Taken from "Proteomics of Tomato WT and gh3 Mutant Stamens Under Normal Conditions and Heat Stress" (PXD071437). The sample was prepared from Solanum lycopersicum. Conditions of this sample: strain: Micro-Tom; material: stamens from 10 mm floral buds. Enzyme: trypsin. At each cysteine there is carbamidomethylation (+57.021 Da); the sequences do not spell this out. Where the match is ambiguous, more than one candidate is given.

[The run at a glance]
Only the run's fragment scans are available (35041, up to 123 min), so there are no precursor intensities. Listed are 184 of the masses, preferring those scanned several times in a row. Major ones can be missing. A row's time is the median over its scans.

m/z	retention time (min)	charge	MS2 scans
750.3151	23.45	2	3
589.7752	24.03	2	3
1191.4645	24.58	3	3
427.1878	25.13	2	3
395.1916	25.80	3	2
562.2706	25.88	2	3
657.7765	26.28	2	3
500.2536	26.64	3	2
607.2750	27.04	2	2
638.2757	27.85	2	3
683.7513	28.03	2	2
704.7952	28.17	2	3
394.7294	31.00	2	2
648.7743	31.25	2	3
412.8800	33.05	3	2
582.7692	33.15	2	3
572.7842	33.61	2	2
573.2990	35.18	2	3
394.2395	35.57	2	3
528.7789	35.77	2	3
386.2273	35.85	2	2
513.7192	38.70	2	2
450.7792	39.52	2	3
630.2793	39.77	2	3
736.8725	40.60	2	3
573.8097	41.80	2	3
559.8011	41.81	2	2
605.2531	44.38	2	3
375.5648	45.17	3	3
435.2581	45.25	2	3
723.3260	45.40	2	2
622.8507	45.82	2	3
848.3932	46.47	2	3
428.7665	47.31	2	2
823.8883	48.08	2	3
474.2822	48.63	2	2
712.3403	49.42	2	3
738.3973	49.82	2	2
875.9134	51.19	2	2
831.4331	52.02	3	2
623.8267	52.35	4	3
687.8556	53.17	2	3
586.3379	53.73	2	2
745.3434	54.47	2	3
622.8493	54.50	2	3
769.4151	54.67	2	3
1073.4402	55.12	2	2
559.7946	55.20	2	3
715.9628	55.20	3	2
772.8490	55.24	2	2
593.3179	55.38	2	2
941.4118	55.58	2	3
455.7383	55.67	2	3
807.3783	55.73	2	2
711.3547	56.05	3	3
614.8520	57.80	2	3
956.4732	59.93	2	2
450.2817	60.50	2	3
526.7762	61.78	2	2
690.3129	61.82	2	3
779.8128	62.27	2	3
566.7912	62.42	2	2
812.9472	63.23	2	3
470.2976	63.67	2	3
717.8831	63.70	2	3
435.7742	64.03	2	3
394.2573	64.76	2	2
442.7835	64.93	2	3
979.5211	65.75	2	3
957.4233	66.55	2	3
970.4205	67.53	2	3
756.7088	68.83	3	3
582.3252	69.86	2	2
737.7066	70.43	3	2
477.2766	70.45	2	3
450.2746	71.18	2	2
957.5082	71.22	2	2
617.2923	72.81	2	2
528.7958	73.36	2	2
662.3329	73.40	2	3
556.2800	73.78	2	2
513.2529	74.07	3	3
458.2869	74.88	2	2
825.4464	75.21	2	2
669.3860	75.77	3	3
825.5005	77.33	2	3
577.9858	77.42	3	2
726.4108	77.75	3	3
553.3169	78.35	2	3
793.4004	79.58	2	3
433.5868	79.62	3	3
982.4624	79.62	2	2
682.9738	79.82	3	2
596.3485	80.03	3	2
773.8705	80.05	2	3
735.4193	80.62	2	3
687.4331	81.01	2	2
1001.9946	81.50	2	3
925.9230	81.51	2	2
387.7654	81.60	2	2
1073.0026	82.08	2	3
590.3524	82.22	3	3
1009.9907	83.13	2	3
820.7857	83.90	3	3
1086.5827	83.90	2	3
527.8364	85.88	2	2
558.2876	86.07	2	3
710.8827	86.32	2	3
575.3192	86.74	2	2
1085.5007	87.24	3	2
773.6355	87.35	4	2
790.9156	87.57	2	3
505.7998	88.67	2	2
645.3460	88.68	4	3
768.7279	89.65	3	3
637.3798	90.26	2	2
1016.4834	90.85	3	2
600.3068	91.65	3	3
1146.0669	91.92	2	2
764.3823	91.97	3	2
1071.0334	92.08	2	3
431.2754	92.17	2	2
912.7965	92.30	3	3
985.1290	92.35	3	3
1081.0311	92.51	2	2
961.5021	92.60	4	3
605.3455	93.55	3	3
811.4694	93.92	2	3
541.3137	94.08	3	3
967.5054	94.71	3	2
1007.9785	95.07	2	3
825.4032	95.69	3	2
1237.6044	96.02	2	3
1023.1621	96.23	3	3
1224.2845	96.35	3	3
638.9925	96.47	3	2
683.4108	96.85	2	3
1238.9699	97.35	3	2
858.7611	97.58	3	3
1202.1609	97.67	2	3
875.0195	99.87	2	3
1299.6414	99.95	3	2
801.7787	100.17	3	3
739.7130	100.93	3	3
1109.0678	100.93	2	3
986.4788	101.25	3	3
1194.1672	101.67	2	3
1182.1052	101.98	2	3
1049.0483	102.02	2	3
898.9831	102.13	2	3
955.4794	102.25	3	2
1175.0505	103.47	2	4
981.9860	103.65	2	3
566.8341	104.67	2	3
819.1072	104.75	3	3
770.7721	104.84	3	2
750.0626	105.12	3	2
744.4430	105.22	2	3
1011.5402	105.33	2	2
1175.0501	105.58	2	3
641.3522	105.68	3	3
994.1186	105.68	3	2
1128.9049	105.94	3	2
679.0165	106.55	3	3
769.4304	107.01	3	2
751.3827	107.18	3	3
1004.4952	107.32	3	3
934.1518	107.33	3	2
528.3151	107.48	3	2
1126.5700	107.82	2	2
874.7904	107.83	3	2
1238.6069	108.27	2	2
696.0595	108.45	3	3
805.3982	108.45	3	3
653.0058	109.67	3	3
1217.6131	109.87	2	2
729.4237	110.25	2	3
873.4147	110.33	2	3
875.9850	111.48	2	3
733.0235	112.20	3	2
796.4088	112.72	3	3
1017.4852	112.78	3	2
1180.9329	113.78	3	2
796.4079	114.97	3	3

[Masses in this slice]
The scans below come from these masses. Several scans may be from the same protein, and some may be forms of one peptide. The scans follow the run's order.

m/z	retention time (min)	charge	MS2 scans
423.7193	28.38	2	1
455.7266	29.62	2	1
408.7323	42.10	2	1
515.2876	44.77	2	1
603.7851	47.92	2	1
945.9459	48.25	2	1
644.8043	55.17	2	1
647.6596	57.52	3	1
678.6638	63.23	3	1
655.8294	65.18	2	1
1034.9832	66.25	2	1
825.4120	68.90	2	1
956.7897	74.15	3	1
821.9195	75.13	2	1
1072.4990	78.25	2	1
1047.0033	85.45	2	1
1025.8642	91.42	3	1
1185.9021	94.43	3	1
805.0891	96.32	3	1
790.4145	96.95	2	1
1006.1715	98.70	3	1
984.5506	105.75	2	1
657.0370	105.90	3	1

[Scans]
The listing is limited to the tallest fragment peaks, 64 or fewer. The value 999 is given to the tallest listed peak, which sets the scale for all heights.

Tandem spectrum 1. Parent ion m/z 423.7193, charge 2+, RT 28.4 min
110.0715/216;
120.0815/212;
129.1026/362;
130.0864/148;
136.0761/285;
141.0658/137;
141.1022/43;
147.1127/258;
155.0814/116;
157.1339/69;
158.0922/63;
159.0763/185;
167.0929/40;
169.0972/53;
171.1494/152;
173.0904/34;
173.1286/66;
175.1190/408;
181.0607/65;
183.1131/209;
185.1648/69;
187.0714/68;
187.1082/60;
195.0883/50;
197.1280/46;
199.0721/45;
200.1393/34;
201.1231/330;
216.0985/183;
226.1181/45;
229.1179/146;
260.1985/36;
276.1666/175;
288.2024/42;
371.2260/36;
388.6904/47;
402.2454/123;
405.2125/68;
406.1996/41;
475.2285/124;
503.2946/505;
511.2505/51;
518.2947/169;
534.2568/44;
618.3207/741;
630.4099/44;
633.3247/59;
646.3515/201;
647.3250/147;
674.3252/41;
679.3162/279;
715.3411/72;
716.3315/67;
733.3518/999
Matched peaks:
175.12  y1
288.20  y2
402.25  y3
503.29  y4
618.32  y5
733.35  y6
229.12  b2
158.09  y1-NH3
715.34  y6-H2O
201.12  a2
216.10  int TN
Proposed sequence: LDDTNIR
Posterior probability: 0.99

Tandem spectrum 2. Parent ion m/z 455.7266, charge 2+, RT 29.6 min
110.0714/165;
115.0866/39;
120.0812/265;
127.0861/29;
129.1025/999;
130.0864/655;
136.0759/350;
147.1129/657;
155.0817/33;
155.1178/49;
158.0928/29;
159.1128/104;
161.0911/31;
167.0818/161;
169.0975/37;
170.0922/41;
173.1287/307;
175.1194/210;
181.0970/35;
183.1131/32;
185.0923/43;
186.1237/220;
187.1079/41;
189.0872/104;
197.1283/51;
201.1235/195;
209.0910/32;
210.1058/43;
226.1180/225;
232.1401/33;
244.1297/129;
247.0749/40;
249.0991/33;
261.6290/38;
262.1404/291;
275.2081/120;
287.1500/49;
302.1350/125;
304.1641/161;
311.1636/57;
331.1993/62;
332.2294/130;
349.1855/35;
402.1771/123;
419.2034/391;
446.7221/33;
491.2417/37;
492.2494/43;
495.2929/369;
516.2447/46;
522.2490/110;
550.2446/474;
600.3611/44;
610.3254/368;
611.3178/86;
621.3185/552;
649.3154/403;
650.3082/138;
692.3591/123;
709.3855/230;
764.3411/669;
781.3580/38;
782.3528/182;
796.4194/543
Matched peaks:
147.11  y1
262.14  y2
492.25  y4
419.20  b3
550.24  b4
649.32  b5
764.34  b6
129.10  y1-H2O
130.09  y1-NH3
244.13  y2-H2O
287.15  b2-NH3
402.18  b3-NH3
522.25  a4
621.32  a5
446.72  prec-H2O++
120.08  immonium F
Proposed sequence: FRDMVDK
Posterior probability: 0.50
Looks chimeric with: LSVDYGKK [z=2] - b2 201.12, y2 275.21, y3 332.23, y4 495.29, y6 709.39, y7 796.42

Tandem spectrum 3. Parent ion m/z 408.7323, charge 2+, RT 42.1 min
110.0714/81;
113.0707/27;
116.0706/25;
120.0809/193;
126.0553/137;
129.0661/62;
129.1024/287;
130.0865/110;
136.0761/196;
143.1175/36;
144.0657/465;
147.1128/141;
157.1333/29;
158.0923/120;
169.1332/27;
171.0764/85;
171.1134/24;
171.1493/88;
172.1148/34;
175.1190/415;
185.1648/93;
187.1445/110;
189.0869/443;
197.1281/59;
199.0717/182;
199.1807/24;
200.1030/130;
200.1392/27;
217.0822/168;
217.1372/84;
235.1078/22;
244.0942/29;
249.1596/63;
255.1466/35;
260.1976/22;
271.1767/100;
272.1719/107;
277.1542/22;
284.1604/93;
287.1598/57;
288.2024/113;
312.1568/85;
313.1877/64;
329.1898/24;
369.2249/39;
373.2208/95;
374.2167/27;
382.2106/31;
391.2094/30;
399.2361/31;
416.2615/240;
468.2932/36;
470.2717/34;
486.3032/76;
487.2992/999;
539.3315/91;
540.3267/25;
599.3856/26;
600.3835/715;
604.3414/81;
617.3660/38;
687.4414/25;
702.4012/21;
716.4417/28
Matched peaks:
175.12  y1
288.20  y2
416.26  y3
487.30  y4
600.38  y5
217.08  b2
158.09  y1-NH3
271.18  y2-NH3
399.24  y3-NH3
470.27  y4-NH3
199.07  b2-H2O
312.16  b3-H2O
189.09  a2
200.10  int AQ
313.19  int LAQ
Proposed sequence: DTLAQLR
Posterior probability: 0.90
Competing matches: DTIAQLR, probability 0.10
The sequence fits with Ile and with Leu.

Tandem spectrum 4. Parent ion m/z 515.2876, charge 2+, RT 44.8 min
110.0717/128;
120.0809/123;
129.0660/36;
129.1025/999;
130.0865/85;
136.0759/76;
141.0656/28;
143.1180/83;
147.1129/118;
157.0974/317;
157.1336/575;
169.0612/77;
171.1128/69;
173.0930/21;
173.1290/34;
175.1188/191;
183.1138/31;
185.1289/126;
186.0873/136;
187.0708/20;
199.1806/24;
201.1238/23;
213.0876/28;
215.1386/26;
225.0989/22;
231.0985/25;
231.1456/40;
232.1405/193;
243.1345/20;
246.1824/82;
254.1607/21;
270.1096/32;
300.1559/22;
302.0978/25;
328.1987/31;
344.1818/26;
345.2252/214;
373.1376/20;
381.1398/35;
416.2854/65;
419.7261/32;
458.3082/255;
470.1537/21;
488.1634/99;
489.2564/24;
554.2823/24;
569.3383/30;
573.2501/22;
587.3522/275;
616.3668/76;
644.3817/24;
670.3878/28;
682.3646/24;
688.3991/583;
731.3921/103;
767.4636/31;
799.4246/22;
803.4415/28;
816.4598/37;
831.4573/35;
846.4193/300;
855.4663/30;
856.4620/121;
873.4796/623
Matched peaks:
175.12  y1
232.14  y2
345.23  y3
458.31  y4
587.35  y5
688.40  y6
816.46  y7
873.48  y8
157.10  b2
855.47  b9
328.20  y3-NH3
569.34  y5-H2O
670.39  y6-H2O
799.42  y7-NH3
129.10  a2
143.12  int LG-CO
171.11  int LG
186.09  int GQ
213.09  int TE-H2O
215.14  int EI-CO
231.10  int TE
243.13  int EI
344.18  int TEI
Proposed sequence: GVGQTEILGR
Posterior probability: 0.99
Looks chimeric with: AIDDAEGIVK [z=2] - y1 147.11, b2 185.13, y2 246.18, b3 300.16, y4 416.29, y6 616.37, y7 731.39, y8 846.42

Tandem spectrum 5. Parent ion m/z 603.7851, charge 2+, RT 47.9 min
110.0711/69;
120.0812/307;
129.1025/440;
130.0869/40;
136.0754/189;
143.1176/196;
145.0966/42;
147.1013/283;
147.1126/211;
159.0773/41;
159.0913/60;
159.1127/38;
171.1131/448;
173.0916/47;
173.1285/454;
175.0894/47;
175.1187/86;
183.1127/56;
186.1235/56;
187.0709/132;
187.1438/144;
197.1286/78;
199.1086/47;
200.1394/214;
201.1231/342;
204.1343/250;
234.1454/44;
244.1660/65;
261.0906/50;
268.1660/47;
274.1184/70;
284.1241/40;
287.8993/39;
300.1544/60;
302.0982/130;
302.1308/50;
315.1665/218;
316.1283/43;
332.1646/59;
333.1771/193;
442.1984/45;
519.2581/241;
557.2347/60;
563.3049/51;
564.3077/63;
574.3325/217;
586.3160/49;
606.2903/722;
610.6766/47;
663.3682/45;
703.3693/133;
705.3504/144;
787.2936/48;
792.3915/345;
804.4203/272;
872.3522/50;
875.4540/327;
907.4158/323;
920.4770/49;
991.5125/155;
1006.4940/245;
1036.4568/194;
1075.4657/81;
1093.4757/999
Matched peaks:
147.11  y1
204.13  y2
333.18  y3
519.26  y4
606.29  y5
705.35  y6
792.39  y7
907.42  y8
1036.46  y9
1093.48  y10
171.11  b2
300.15  b3
129.10  y1-H2O
130.09  y1-NH3
186.12  y2-H2O
315.17  y3-H2O
1075.47  y10-H2O
143.12  a2
159.08  int GE-CO
187.07  int GE
274.12  int SW
302.10  int GED
316.13  int WE
159.09  immonium W
Proposed sequence: IGEDSVSWEGK
Posterior probability: 0.99

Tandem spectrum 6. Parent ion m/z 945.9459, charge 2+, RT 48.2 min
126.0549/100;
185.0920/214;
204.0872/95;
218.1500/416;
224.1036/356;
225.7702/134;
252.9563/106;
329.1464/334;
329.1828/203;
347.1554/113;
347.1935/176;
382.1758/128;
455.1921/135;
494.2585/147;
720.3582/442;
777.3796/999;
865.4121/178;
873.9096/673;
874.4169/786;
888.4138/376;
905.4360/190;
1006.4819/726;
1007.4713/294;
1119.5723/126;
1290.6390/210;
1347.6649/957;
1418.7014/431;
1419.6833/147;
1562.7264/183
Matched peaks:
218.15  y2
347.19  y3
494.26  y4
720.36  y6
777.38  y7
905.44  y8
1006.48  y9
1119.57  y10
1290.64  y12
1347.66  y13
1418.70  y14
1562.73  y16
873.91  y18++
329.15  b4
329.18  y3-H2O
888.41  y8-NH3
865.41  y18-NH3++
224.10  b3-H2O
455.19  b6-H2O
185.09  int SP
874.42  y18++ isotope
Proposed sequence: GSPSGSAGGNLTQGPEFEAK
Posterior probability: 0.99

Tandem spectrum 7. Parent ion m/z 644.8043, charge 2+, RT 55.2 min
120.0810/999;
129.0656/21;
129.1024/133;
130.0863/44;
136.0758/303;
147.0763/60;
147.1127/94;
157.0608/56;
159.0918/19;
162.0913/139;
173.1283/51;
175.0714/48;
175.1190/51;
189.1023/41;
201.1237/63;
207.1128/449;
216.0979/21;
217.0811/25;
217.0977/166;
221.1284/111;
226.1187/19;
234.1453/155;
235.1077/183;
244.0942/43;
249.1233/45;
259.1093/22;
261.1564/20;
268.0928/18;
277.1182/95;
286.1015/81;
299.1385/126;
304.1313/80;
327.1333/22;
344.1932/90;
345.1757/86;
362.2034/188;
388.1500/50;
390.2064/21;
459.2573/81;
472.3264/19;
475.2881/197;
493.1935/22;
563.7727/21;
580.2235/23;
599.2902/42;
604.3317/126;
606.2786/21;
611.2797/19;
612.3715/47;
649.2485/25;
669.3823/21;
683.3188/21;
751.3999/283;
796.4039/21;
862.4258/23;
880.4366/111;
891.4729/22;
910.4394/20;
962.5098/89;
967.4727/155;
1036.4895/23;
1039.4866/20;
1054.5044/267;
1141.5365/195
Matched peaks:
147.11  y1
234.15  y2
362.20  y3
475.29  y4
604.33  y5
751.40  y6
880.44  y7
967.47  y8
1054.50  y9
1141.54  y10
235.11  b2
129.10  y1-H2O
130.09  y1-NH3
344.19  y3-H2O
345.18  y3-NH3
862.43  y7-H2O
1036.49  y9-H2O
217.10  b2-H2O
304.13  b3-H2O
207.11  a2
147.08  int SS-CO
157.06  int SS-H2O
175.07  int SS
216.10  int QS
217.08  int SE
249.12  int EF-CO
259.11  int EF-H2O
277.12  int EF
493.19  int SEFE
120.08  immonium F
Proposed sequence: FSSSEFELQSK
Posterior probability: 0.99

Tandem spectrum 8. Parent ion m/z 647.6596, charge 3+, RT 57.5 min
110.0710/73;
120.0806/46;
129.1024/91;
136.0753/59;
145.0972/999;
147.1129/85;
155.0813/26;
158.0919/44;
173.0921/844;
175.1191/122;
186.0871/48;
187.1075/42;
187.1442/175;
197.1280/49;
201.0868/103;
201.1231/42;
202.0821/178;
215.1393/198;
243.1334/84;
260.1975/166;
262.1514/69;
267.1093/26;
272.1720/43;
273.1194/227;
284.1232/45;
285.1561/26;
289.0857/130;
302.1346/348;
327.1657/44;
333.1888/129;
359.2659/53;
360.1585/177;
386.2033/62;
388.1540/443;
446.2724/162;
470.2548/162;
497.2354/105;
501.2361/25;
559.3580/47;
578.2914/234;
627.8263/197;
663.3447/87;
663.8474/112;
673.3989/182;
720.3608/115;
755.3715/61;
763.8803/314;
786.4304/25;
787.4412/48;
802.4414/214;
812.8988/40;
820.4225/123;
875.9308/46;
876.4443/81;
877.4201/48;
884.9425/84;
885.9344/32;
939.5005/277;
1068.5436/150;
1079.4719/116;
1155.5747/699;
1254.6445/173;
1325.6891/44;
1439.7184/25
Matched peaks:
175.12  y1
262.15  y2
333.19  y3
446.27  y4
559.36  y5
673.40  y6
802.44  y7
939.50  y8
470.25  y8++
1068.54  y9
1155.57  y10
578.29  y10++
1254.64  y11
627.83  y11++
1325.69  y12
663.34  y12++
1439.72  y13
720.36  y13++
763.88  y14++
820.42  y15++
884.94  y16++
173.09  b2
302.13  b3
158.09  y1-NH3
755.37  y14-NH3++
155.08  b2-H2O
284.12  b3-H2O
145.10  a2
186.09  int NA
187.11  int VS
201.09  int AE
201.12  int LS
202.08  int SN
215.14  int EL-CO
243.13  int EL
267.11  int EH
273.12  int SNA
285.16  int NAV
386.20  int LSNA
110.07  immonium H
663.85  y12++ isotope
Proposed sequence: TAELSNAVSEHENILASR
Posterior probability: 0.99

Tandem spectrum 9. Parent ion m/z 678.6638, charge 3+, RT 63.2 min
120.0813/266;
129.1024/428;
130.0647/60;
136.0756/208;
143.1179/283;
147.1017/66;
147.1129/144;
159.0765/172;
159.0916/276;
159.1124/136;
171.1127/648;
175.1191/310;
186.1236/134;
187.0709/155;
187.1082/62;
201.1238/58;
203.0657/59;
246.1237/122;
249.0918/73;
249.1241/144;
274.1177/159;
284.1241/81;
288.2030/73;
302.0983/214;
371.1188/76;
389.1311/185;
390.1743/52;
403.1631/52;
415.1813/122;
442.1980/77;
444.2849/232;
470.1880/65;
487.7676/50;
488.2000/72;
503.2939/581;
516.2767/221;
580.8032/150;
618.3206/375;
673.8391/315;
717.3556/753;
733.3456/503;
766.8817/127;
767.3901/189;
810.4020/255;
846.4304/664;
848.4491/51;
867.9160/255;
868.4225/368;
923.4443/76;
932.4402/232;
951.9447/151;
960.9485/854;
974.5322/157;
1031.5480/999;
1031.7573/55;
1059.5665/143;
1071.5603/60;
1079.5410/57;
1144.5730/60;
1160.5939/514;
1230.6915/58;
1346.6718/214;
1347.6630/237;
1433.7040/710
Against scan 5, the neutral mass is about 827.41 Da heavier. Recurring here: that scan's b2. Shifted by that mass: that scan's y1 to 974.53 (y8 here), y2 to 1031.55 (y9 here), y3 to 1160.59 (y10 here), y4 to 1346.67 (y11 here), y5 to 1433.70 (y12 here).
Matched peaks:
175.12  y1
288.20  y2
503.29  y4
618.32  y5
733.35  y6
846.43  y7
974.53  y8
487.77  y8++
1031.55  y9
516.28  y9++
1160.59  y10
580.80  y10++
1346.67  y11
673.84  y11++
1433.70  y12
717.36  y12++
766.88  y13++
810.40  y14++
867.92  y15++
932.44  y16++
960.95  y17++
171.11  b2
415.18  b4
951.94  y17-H2O++
143.12  a2
159.08  int GE-CO
159.11  int SV-CO
186.12  int GK
187.07  int GE
187.11  int SV
203.07  int DS
246.12  int SW-CO
274.12  int SW
302.10  int GED
389.13  int GEDS
403.16  int SWE
159.09  immonium W
767.39  y13++ isotope
868.42  y15++ isotope
Proposed sequence: IGEDSVSWEGKLDDTNIR
Posterior probability: 0.99

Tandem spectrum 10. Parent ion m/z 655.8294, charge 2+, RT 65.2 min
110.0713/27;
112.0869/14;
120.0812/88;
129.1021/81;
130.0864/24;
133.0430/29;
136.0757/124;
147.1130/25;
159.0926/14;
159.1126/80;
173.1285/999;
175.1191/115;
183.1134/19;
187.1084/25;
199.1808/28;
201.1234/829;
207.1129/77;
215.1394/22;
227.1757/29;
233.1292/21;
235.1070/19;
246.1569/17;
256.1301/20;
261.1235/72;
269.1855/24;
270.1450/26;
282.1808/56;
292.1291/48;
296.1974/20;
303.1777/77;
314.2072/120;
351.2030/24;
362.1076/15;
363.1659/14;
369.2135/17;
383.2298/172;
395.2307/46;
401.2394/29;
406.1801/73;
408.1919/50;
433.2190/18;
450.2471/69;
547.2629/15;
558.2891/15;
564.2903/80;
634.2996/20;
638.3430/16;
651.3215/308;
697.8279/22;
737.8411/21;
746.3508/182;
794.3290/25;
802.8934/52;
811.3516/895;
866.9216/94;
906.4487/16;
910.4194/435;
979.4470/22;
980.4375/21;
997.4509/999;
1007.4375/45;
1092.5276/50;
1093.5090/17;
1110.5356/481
Matched peaks:
175.12  y1
246.16  y2
303.18  y3
450.25  y4
564.29  y5
651.32  y6
811.35  y7
406.18  y7++
910.42  y8
997.45  y9
1110.54  y10
201.12  b2
314.21  b3
401.24  b4
433.22  y4-NH3
547.26  y5-NH3
634.30  y6-NH3
794.33  y7-NH3
979.45  y9-H2O
1092.53  y10-H2O
1093.51  y10-NH3
183.11  b2-H2O
296.20  b3-H2O
383.23  b4-H2O
173.13  a2
159.11  int SV-CO
187.11  int SV
199.18  int IL-CO
227.18  int IL
112.09  immonium R-NH3
120.08  immonium F
133.04  immonium C(cam)
Proposed sequence: SILSVCSNFGAR
Posterior probability: 0.99

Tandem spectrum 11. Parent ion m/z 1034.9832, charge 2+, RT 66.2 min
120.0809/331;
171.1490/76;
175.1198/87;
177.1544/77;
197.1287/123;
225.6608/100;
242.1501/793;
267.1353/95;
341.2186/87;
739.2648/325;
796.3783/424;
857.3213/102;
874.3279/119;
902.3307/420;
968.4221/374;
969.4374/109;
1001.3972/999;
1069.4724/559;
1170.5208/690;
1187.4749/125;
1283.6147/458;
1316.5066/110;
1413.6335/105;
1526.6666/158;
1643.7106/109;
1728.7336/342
Matched peaks:
175.12  y1
796.38  y6
968.42  y8
1069.47  y9
1170.52  y10
1283.61  y11
1526.67  y13
1728.73  y15
242.15  b3
341.22  b4
Proposed sequence: AAVVSDNELTTGDYSNAWR
Posterior probability: 0.99

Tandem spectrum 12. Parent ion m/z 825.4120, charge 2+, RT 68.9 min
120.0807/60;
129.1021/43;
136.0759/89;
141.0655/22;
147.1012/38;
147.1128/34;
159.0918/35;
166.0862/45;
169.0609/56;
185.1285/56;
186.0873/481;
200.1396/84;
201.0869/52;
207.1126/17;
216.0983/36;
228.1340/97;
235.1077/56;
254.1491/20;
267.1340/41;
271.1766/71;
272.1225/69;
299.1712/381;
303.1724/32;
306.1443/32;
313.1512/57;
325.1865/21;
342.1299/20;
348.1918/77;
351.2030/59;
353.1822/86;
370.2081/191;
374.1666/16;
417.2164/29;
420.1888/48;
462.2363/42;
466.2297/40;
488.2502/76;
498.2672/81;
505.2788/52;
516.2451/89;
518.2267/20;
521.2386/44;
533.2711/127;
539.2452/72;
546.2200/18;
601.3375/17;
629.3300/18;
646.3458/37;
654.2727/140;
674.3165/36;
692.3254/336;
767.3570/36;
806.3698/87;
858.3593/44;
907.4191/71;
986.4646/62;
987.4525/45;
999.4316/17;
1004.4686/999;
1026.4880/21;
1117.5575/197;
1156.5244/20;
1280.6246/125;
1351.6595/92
Matched peaks:
147.11  y1
351.20  y3
466.23  y4
692.33  y6
806.37  y7
907.42  y8
1004.47  y9
1117.56  y10
1280.62  y11
1351.66  y12
186.09  b2
299.17  b3
370.21  b4
533.27  b5
129.10  y1-H2O
674.32  y6-H2O
986.46  y9-H2O
169.06  b2-NH3
353.18  b4-NH3
516.25  b5-NH3
629.33  b6-NH3
271.18  a3
505.28  a5
185.13  int IA
200.14  int NI-CO
207.11  int AY-CO
216.10  int TN
228.13  int NI
235.11  int AY
313.15  int PTN
342.13  int PED
348.19  int IAY
462.24  int NIAY
539.25  int PTNPE
546.22  int PEDGF
654.27  int PTNPED
120.08  immonium F
136.08  immonium Y
Proposed sequence: ANIAYIPTNPEDGFK
Posterior probability: 0.99

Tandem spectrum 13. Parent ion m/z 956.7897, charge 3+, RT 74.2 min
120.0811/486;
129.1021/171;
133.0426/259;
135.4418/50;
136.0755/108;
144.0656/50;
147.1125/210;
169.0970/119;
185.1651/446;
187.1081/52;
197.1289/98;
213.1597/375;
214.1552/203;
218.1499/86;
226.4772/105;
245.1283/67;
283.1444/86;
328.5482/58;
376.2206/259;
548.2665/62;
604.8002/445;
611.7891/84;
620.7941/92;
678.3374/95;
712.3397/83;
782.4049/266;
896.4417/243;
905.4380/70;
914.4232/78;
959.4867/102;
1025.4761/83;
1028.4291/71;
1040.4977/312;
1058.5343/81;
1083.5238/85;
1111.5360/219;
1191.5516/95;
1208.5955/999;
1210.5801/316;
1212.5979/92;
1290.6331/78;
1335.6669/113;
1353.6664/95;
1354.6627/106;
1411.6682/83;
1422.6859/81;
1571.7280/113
Matched peaks:
147.11  y1
218.15  y2
376.22  y4
782.40  y8
1040.50  y11
1111.54  y12
1208.60  y13
604.80  y13++
678.34  y14++
213.16  b2
896.44  b7
1025.48  b8
620.79  b11++
1353.67  b12
129.10  y1-H2O
1191.55  y13-NH3
611.79  b11-H2O++
1335.67  b12-H2O
185.17  a2
169.10  int PA
187.11  int VS
245.13  int FP
120.08  immonium F
133.04  immonium C(cam)
136.08  immonium Y
1354.66  b12 isotope
Proposed sequence: LVLCCIHEGGTLCFPAGSNGSYVSAAK
Posterior probability: 0.99

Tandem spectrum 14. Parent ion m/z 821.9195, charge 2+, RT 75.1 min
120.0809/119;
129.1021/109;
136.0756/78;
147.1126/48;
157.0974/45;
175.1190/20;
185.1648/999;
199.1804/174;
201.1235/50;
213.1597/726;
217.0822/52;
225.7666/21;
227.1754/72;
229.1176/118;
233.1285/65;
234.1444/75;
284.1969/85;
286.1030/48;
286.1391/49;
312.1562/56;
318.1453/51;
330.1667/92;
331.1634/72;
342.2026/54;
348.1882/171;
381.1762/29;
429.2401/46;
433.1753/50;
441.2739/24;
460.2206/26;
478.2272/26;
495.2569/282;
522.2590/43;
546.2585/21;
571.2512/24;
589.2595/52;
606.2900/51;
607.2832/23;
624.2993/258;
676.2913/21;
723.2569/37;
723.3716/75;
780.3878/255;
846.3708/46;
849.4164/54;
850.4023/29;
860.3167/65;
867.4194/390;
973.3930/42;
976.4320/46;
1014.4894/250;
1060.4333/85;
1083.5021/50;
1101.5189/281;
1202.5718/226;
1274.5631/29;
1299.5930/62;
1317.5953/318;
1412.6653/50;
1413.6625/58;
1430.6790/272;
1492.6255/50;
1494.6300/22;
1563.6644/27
Matched peaks:
147.11  y1
234.14  y2
348.19  y3
495.26  y4
624.30  y5
723.37  y6
780.39  y7
867.42  y8
1014.49  y9
1101.52  y10
1202.57  y11
1317.60  y12
1430.68  y13
213.16  b2
441.27  b4
129.10  y1-H2O
331.16  y3-NH3
478.23  y4-NH3
606.29  y5-H2O
849.42  y8-H2O
1083.50  y10-H2O
1299.59  y12-H2O
1412.67  y13-H2O
1413.66  y13-NH3
185.16  a2
157.10  int GV
199.18  int II-CO
201.12  int ID-CO
217.08  int DT
227.18  int II
229.12  int ID
286.14  int GVE
312.16  int IDT-H2O
330.17  int IDT
342.20  int IID
120.08  immonium F
Proposed sequence: VIIDTSFSGVEFNSK
Posterior probability: 0.99

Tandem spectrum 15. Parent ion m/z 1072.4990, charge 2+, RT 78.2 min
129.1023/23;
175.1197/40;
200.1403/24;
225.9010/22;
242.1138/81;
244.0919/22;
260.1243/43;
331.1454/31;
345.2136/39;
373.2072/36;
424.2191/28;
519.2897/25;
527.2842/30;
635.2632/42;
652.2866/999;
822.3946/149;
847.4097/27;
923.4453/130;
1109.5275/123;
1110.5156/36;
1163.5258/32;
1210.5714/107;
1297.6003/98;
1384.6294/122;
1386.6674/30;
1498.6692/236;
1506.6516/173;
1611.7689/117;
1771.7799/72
Matched peaks:
175.12  y1
652.29  y5
822.39  y7
923.45  y8
1109.53  y9
1210.57  y10
1297.60  y11
1384.63  y12
1498.67  y13
1611.77  y14
1771.78  y15
260.12  b3
373.21  b4
847.41  b8
635.26  y5-NH3
242.11  b3-H2O
345.21  a4
331.15  int GLC
Proposed sequence: TTGLCINSSTWTGIPGYCR
Posterior probability: 0.99

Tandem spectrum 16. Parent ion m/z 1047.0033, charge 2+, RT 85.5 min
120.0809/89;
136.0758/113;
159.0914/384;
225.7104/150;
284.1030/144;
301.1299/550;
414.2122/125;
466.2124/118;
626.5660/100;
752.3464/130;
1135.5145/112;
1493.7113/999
Matched peaks:
752.35  y6
1493.71  y13
301.13  b2
414.21  b3
284.10  b2-NH3
136.08  immonium Y
159.09  immonium W
Proposed sequence: WNLSVPDDSTLLYETPDK
Posterior probability: 0.60

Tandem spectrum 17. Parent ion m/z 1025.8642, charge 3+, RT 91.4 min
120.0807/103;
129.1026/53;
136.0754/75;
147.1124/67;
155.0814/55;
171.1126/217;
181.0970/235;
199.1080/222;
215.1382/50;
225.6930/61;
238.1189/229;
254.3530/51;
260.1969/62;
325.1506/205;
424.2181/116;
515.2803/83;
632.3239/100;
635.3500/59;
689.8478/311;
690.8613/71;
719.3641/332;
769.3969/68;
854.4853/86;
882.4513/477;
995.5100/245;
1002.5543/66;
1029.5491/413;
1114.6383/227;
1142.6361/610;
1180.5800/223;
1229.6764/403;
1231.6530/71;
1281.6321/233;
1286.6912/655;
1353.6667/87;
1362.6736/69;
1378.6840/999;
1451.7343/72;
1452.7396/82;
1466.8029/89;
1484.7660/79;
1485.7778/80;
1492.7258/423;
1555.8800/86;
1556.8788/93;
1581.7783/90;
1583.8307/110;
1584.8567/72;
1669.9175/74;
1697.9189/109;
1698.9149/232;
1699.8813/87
Matched peaks:
147.11  y1
260.20  y2
632.32  y5
719.36  y6
995.51  y8
1180.58  y10
1281.63  y11
1378.68  y12
689.85  y12++
1492.73  y13
215.14  b2
769.40  b6
1029.55  b8
515.28  b8++
1142.64  b9
1229.68  b10
1286.69  b11
1697.92  b15
129.10  y1-H2O
1114.64  a9
155.08  int GP
171.11  int PT-CO
181.10  int PT-H2O
199.11  int PT
120.08  immonium F
136.08  immonium Y
Proposed sequence: TIDRPWIFISGPTVNPTGQLYSNEEIK
Posterior probability: 0.99

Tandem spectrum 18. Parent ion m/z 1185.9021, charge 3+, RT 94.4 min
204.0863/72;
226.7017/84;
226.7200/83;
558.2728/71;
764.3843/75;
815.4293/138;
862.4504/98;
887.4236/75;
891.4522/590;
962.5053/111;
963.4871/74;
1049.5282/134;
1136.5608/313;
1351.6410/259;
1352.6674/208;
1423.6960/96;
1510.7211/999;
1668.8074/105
Matched peaks:
891.45  y8
962.51  y9
1049.53  y10
1136.56  y11
1351.64  y13
815.43  b8
764.38  b16++
1668.81  y34-H2O++
1510.72  b16-NH3
Proposed sequence: NSDKLSAVGVGDGDLVMMVSSAASQSSAPANDLSFK
Posterior probability: 0.60

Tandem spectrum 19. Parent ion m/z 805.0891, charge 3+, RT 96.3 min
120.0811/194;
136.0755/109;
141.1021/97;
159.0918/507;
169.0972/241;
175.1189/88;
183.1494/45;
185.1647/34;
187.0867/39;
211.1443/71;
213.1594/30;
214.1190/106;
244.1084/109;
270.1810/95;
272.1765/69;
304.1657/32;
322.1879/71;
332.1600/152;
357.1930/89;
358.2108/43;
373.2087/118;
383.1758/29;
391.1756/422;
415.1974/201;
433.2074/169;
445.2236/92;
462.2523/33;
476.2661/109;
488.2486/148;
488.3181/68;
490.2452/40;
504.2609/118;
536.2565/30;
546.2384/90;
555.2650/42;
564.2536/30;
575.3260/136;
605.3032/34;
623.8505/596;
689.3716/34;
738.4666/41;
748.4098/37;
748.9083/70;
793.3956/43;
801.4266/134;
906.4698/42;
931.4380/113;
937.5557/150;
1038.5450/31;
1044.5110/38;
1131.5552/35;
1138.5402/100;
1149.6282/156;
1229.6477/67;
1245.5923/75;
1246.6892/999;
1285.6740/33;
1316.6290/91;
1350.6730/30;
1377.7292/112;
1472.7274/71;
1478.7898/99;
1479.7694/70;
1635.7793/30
Matched peaks: no ion series assigned
Proposed sequence: unassigned

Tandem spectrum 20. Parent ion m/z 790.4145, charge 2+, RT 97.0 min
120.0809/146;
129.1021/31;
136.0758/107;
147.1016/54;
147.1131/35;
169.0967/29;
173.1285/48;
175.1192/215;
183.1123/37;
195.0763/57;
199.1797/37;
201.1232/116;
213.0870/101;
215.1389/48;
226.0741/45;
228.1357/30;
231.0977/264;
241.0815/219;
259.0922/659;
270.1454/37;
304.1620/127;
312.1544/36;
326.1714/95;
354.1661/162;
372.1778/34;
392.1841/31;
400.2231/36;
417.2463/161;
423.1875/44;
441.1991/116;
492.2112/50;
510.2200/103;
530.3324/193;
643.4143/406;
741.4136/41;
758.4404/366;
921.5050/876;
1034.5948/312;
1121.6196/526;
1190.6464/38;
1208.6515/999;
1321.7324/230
Matched peaks:
175.12  y1
304.16  y2
417.25  y3
530.33  y4
643.41  y5
758.44  y6
921.51  y7
1034.59  y8
1121.62  y9
1208.65  y10
1321.73  y11
259.09  b2
372.18  b3
400.22  y3-NH3
741.41  y6-NH3
1190.65  y10-H2O
241.08  b2-H2O
354.17  b3-H2O
441.20  b4-H2O
231.10  a2
173.13  int IS-CO
183.11  int IS-H2O
201.12  int IS
392.18  int LYD
136.08  immonium Y
Proposed sequence: EEISSLYDILIER
Posterior probability: 0.99

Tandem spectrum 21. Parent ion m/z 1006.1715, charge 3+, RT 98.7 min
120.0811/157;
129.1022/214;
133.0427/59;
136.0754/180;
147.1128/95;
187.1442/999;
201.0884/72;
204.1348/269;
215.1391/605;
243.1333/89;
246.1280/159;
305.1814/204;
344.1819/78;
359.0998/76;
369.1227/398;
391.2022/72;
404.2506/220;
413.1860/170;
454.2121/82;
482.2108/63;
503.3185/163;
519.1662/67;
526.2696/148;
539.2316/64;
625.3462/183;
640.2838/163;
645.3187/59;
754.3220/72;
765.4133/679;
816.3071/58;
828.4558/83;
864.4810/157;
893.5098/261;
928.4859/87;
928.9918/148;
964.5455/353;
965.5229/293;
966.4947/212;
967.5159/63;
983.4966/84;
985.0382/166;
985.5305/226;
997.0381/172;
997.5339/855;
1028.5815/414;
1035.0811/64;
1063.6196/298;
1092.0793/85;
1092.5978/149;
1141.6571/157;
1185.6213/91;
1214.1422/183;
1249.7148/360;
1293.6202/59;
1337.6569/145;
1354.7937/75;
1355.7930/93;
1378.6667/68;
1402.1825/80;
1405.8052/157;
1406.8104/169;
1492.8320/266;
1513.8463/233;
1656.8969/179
Matched peaks:
147.11  y1
204.13  y2
765.41  y7
893.51  y8
964.55  y9
1063.62  y10
1249.71  y12
1405.81  y14
1492.83  y15
828.46  y16++
928.49  y18++
985.04  y19++
1092.08  y21++
215.14  b2
344.18  b3
129.10  y1-H2O
187.14  a2
201.09  int EA
243.13  int LE
519.17  int CGWD
133.04  immonium C(cam)
136.08  immonium Y
928.99  y18++ isotope
1406.81  y14 isotope
Proposed sequence: TLESCGWDVLEAYSGVSVVAKPSTYLGK
Posterior probability: 0.99

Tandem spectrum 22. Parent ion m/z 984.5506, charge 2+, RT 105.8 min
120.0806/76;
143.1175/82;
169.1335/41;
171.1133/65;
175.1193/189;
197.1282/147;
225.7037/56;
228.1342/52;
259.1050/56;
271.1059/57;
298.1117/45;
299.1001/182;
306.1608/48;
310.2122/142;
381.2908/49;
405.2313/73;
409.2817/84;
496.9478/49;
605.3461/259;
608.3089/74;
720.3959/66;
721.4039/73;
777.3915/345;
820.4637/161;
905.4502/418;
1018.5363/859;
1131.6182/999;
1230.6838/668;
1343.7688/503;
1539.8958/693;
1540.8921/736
Matched peaks:
175.12  y1
306.16  y2
405.23  y3
605.35  y5
777.39  y7
905.45  y8
1018.54  y9
1131.62  y10
1230.68  y11
1343.77  y12
1539.90  y14
171.11  b2
228.13  b3
608.31  b7-NH3
720.40  b8-H2O
820.46  b9-NH3
143.12  a2
169.13  int PV-CO
197.13  int PV
259.11  int GNS
310.21  int PVL
409.28  int PVLV
1540.89  y14 isotope
Proposed sequence: GIGNSPVLVILQGDSLVMR
Posterior probability: 0.99

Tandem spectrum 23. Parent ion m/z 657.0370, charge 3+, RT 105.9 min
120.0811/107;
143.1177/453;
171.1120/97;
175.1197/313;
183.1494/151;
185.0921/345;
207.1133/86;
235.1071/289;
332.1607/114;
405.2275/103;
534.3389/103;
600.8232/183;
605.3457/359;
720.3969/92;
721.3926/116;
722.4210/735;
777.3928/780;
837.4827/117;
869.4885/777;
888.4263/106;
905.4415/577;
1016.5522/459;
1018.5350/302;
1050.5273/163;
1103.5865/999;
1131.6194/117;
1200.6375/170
Matched peaks:
175.12  y1
405.23  y3
605.35  y5
777.39  y7
1018.54  y9
1131.62  y10
171.11  b2
837.48  b9
888.43  y8-NH3
720.40  b8-H2O
721.39  b8-NH3
143.12  a2
185.09  int SP
Proposed sequence: GIGNSPVLVILQGDSLVMR via the M+1 peak
Posterior probability: 0.90

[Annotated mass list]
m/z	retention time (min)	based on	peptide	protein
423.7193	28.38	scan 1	LDDTNIR	methionine S-methyltransferase (A0A3Q7EPT7)
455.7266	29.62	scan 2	FRDMVDK (uncertain)	methionine S-methyltransferase (A0A3Q7EPT7), if the peptide is right
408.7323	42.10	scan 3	DTLAQLR	methionine S-methyltransferase (A0A3Q7EPT7)
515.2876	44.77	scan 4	GVGQTEILGR	Hop-interacting protein THI111 (G8Z278)
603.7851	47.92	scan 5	IGEDSVSWEGK	methionine S-methyltransferase (A0A3Q7EPT7)
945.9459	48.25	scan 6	GSPSGSAGGNLTQGPEFEAK	Hop-interacting protein THI111 (G8Z278)
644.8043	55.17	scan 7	FSSSEFELQSK	EF-hand domain-containing protein (A0A3Q7IF48)
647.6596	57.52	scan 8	TAELSNAVSEHENILASR	methionine S-methyltransferase (A0A3Q7EPT7)
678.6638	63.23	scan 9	IGEDSVSWEGKLDDTNIR	methionine S-methyltransferase (A0A3Q7EPT7)
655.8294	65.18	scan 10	SILSVCSNFGAR	methionine S-methyltransferase (A0A3Q7EPT7)
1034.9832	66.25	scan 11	AAVVSDNELTTGDYSNAWR	OPT1
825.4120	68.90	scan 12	ANIAYIPTNPEDGFK	methionine S-methyltransferase (A0A3Q7EPT7)
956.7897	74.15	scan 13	LVLCCIHEGGTLCFPAGSNGSYVSAAK	methionine S-methyltransferase (A0A3Q7EPT7)
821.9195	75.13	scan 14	VIIDTSFSGVEFNSK	methionine S-methyltransferase (A0A3Q7EPT7)
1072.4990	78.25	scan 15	TTGLCINSSTWTGIPGYCR	methionine S-methyltransferase (A0A3Q7EPT7)
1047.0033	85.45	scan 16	WNLSVPDDSTLLYETPDK (uncertain)	OPT1, if the peptide is right
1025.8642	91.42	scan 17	TIDRPWIFISGPTVNPTGQLYSNEEIK	methionine S-methyltransferase (A0A3Q7EPT7)
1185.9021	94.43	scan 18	NSDKLSAVGVGDGDLVMMVSSAASQSSAPANDLSFK (uncertain)	Hop-interacting protein THI111 (G8Z278), if the peptide is right
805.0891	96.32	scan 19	not assigned	-
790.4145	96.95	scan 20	EEISSLYDILIER	EF-hand domain-containing protein (A0A3Q7IF48)
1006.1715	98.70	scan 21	TLESCGWDVLEAYSGVSVVAKPSTYLGK	methionine S-methyltransferase (A0A3Q7EPT7)
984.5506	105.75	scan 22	GIGNSPVLVILQGDSLVMR	EF-hand domain-containing protein (A0A3Q7IF48)
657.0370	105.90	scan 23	GIGNSPVLVILQGDSLVMR via the M+1 peak	EF-hand domain-containing protein (A0A3Q7IF48)

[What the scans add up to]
- Scans 1, 3, 5, 8, 9, 10, 12, 13, 14, 15, 17 and 21: 12 peptides of methionine S-methyltransferase (LOC101254039, A0A3Q7EPT7). These scans cover residues 771-797, 801-815, 827-880, 889-895, 961-978, 985-1012, 1016-1033 and 1039-1057 of its 1083 residues. Scan 2 may belong here too.
- Scans 4 and 6: 2 peptides of Hop-interacting protein THI111 (LOC101055529, G8Z278). These scans cover residues 247-256 and 353-372 of its 407 residues. Scan 18 may belong here too.
- Scans 7, 20, 22 and 23: 3 peptides of EF-hand domain-containing protein (LOC101248823, A0A3Q7IF48). These scans cover residues 52-75 and 103-121 of its 130 residues.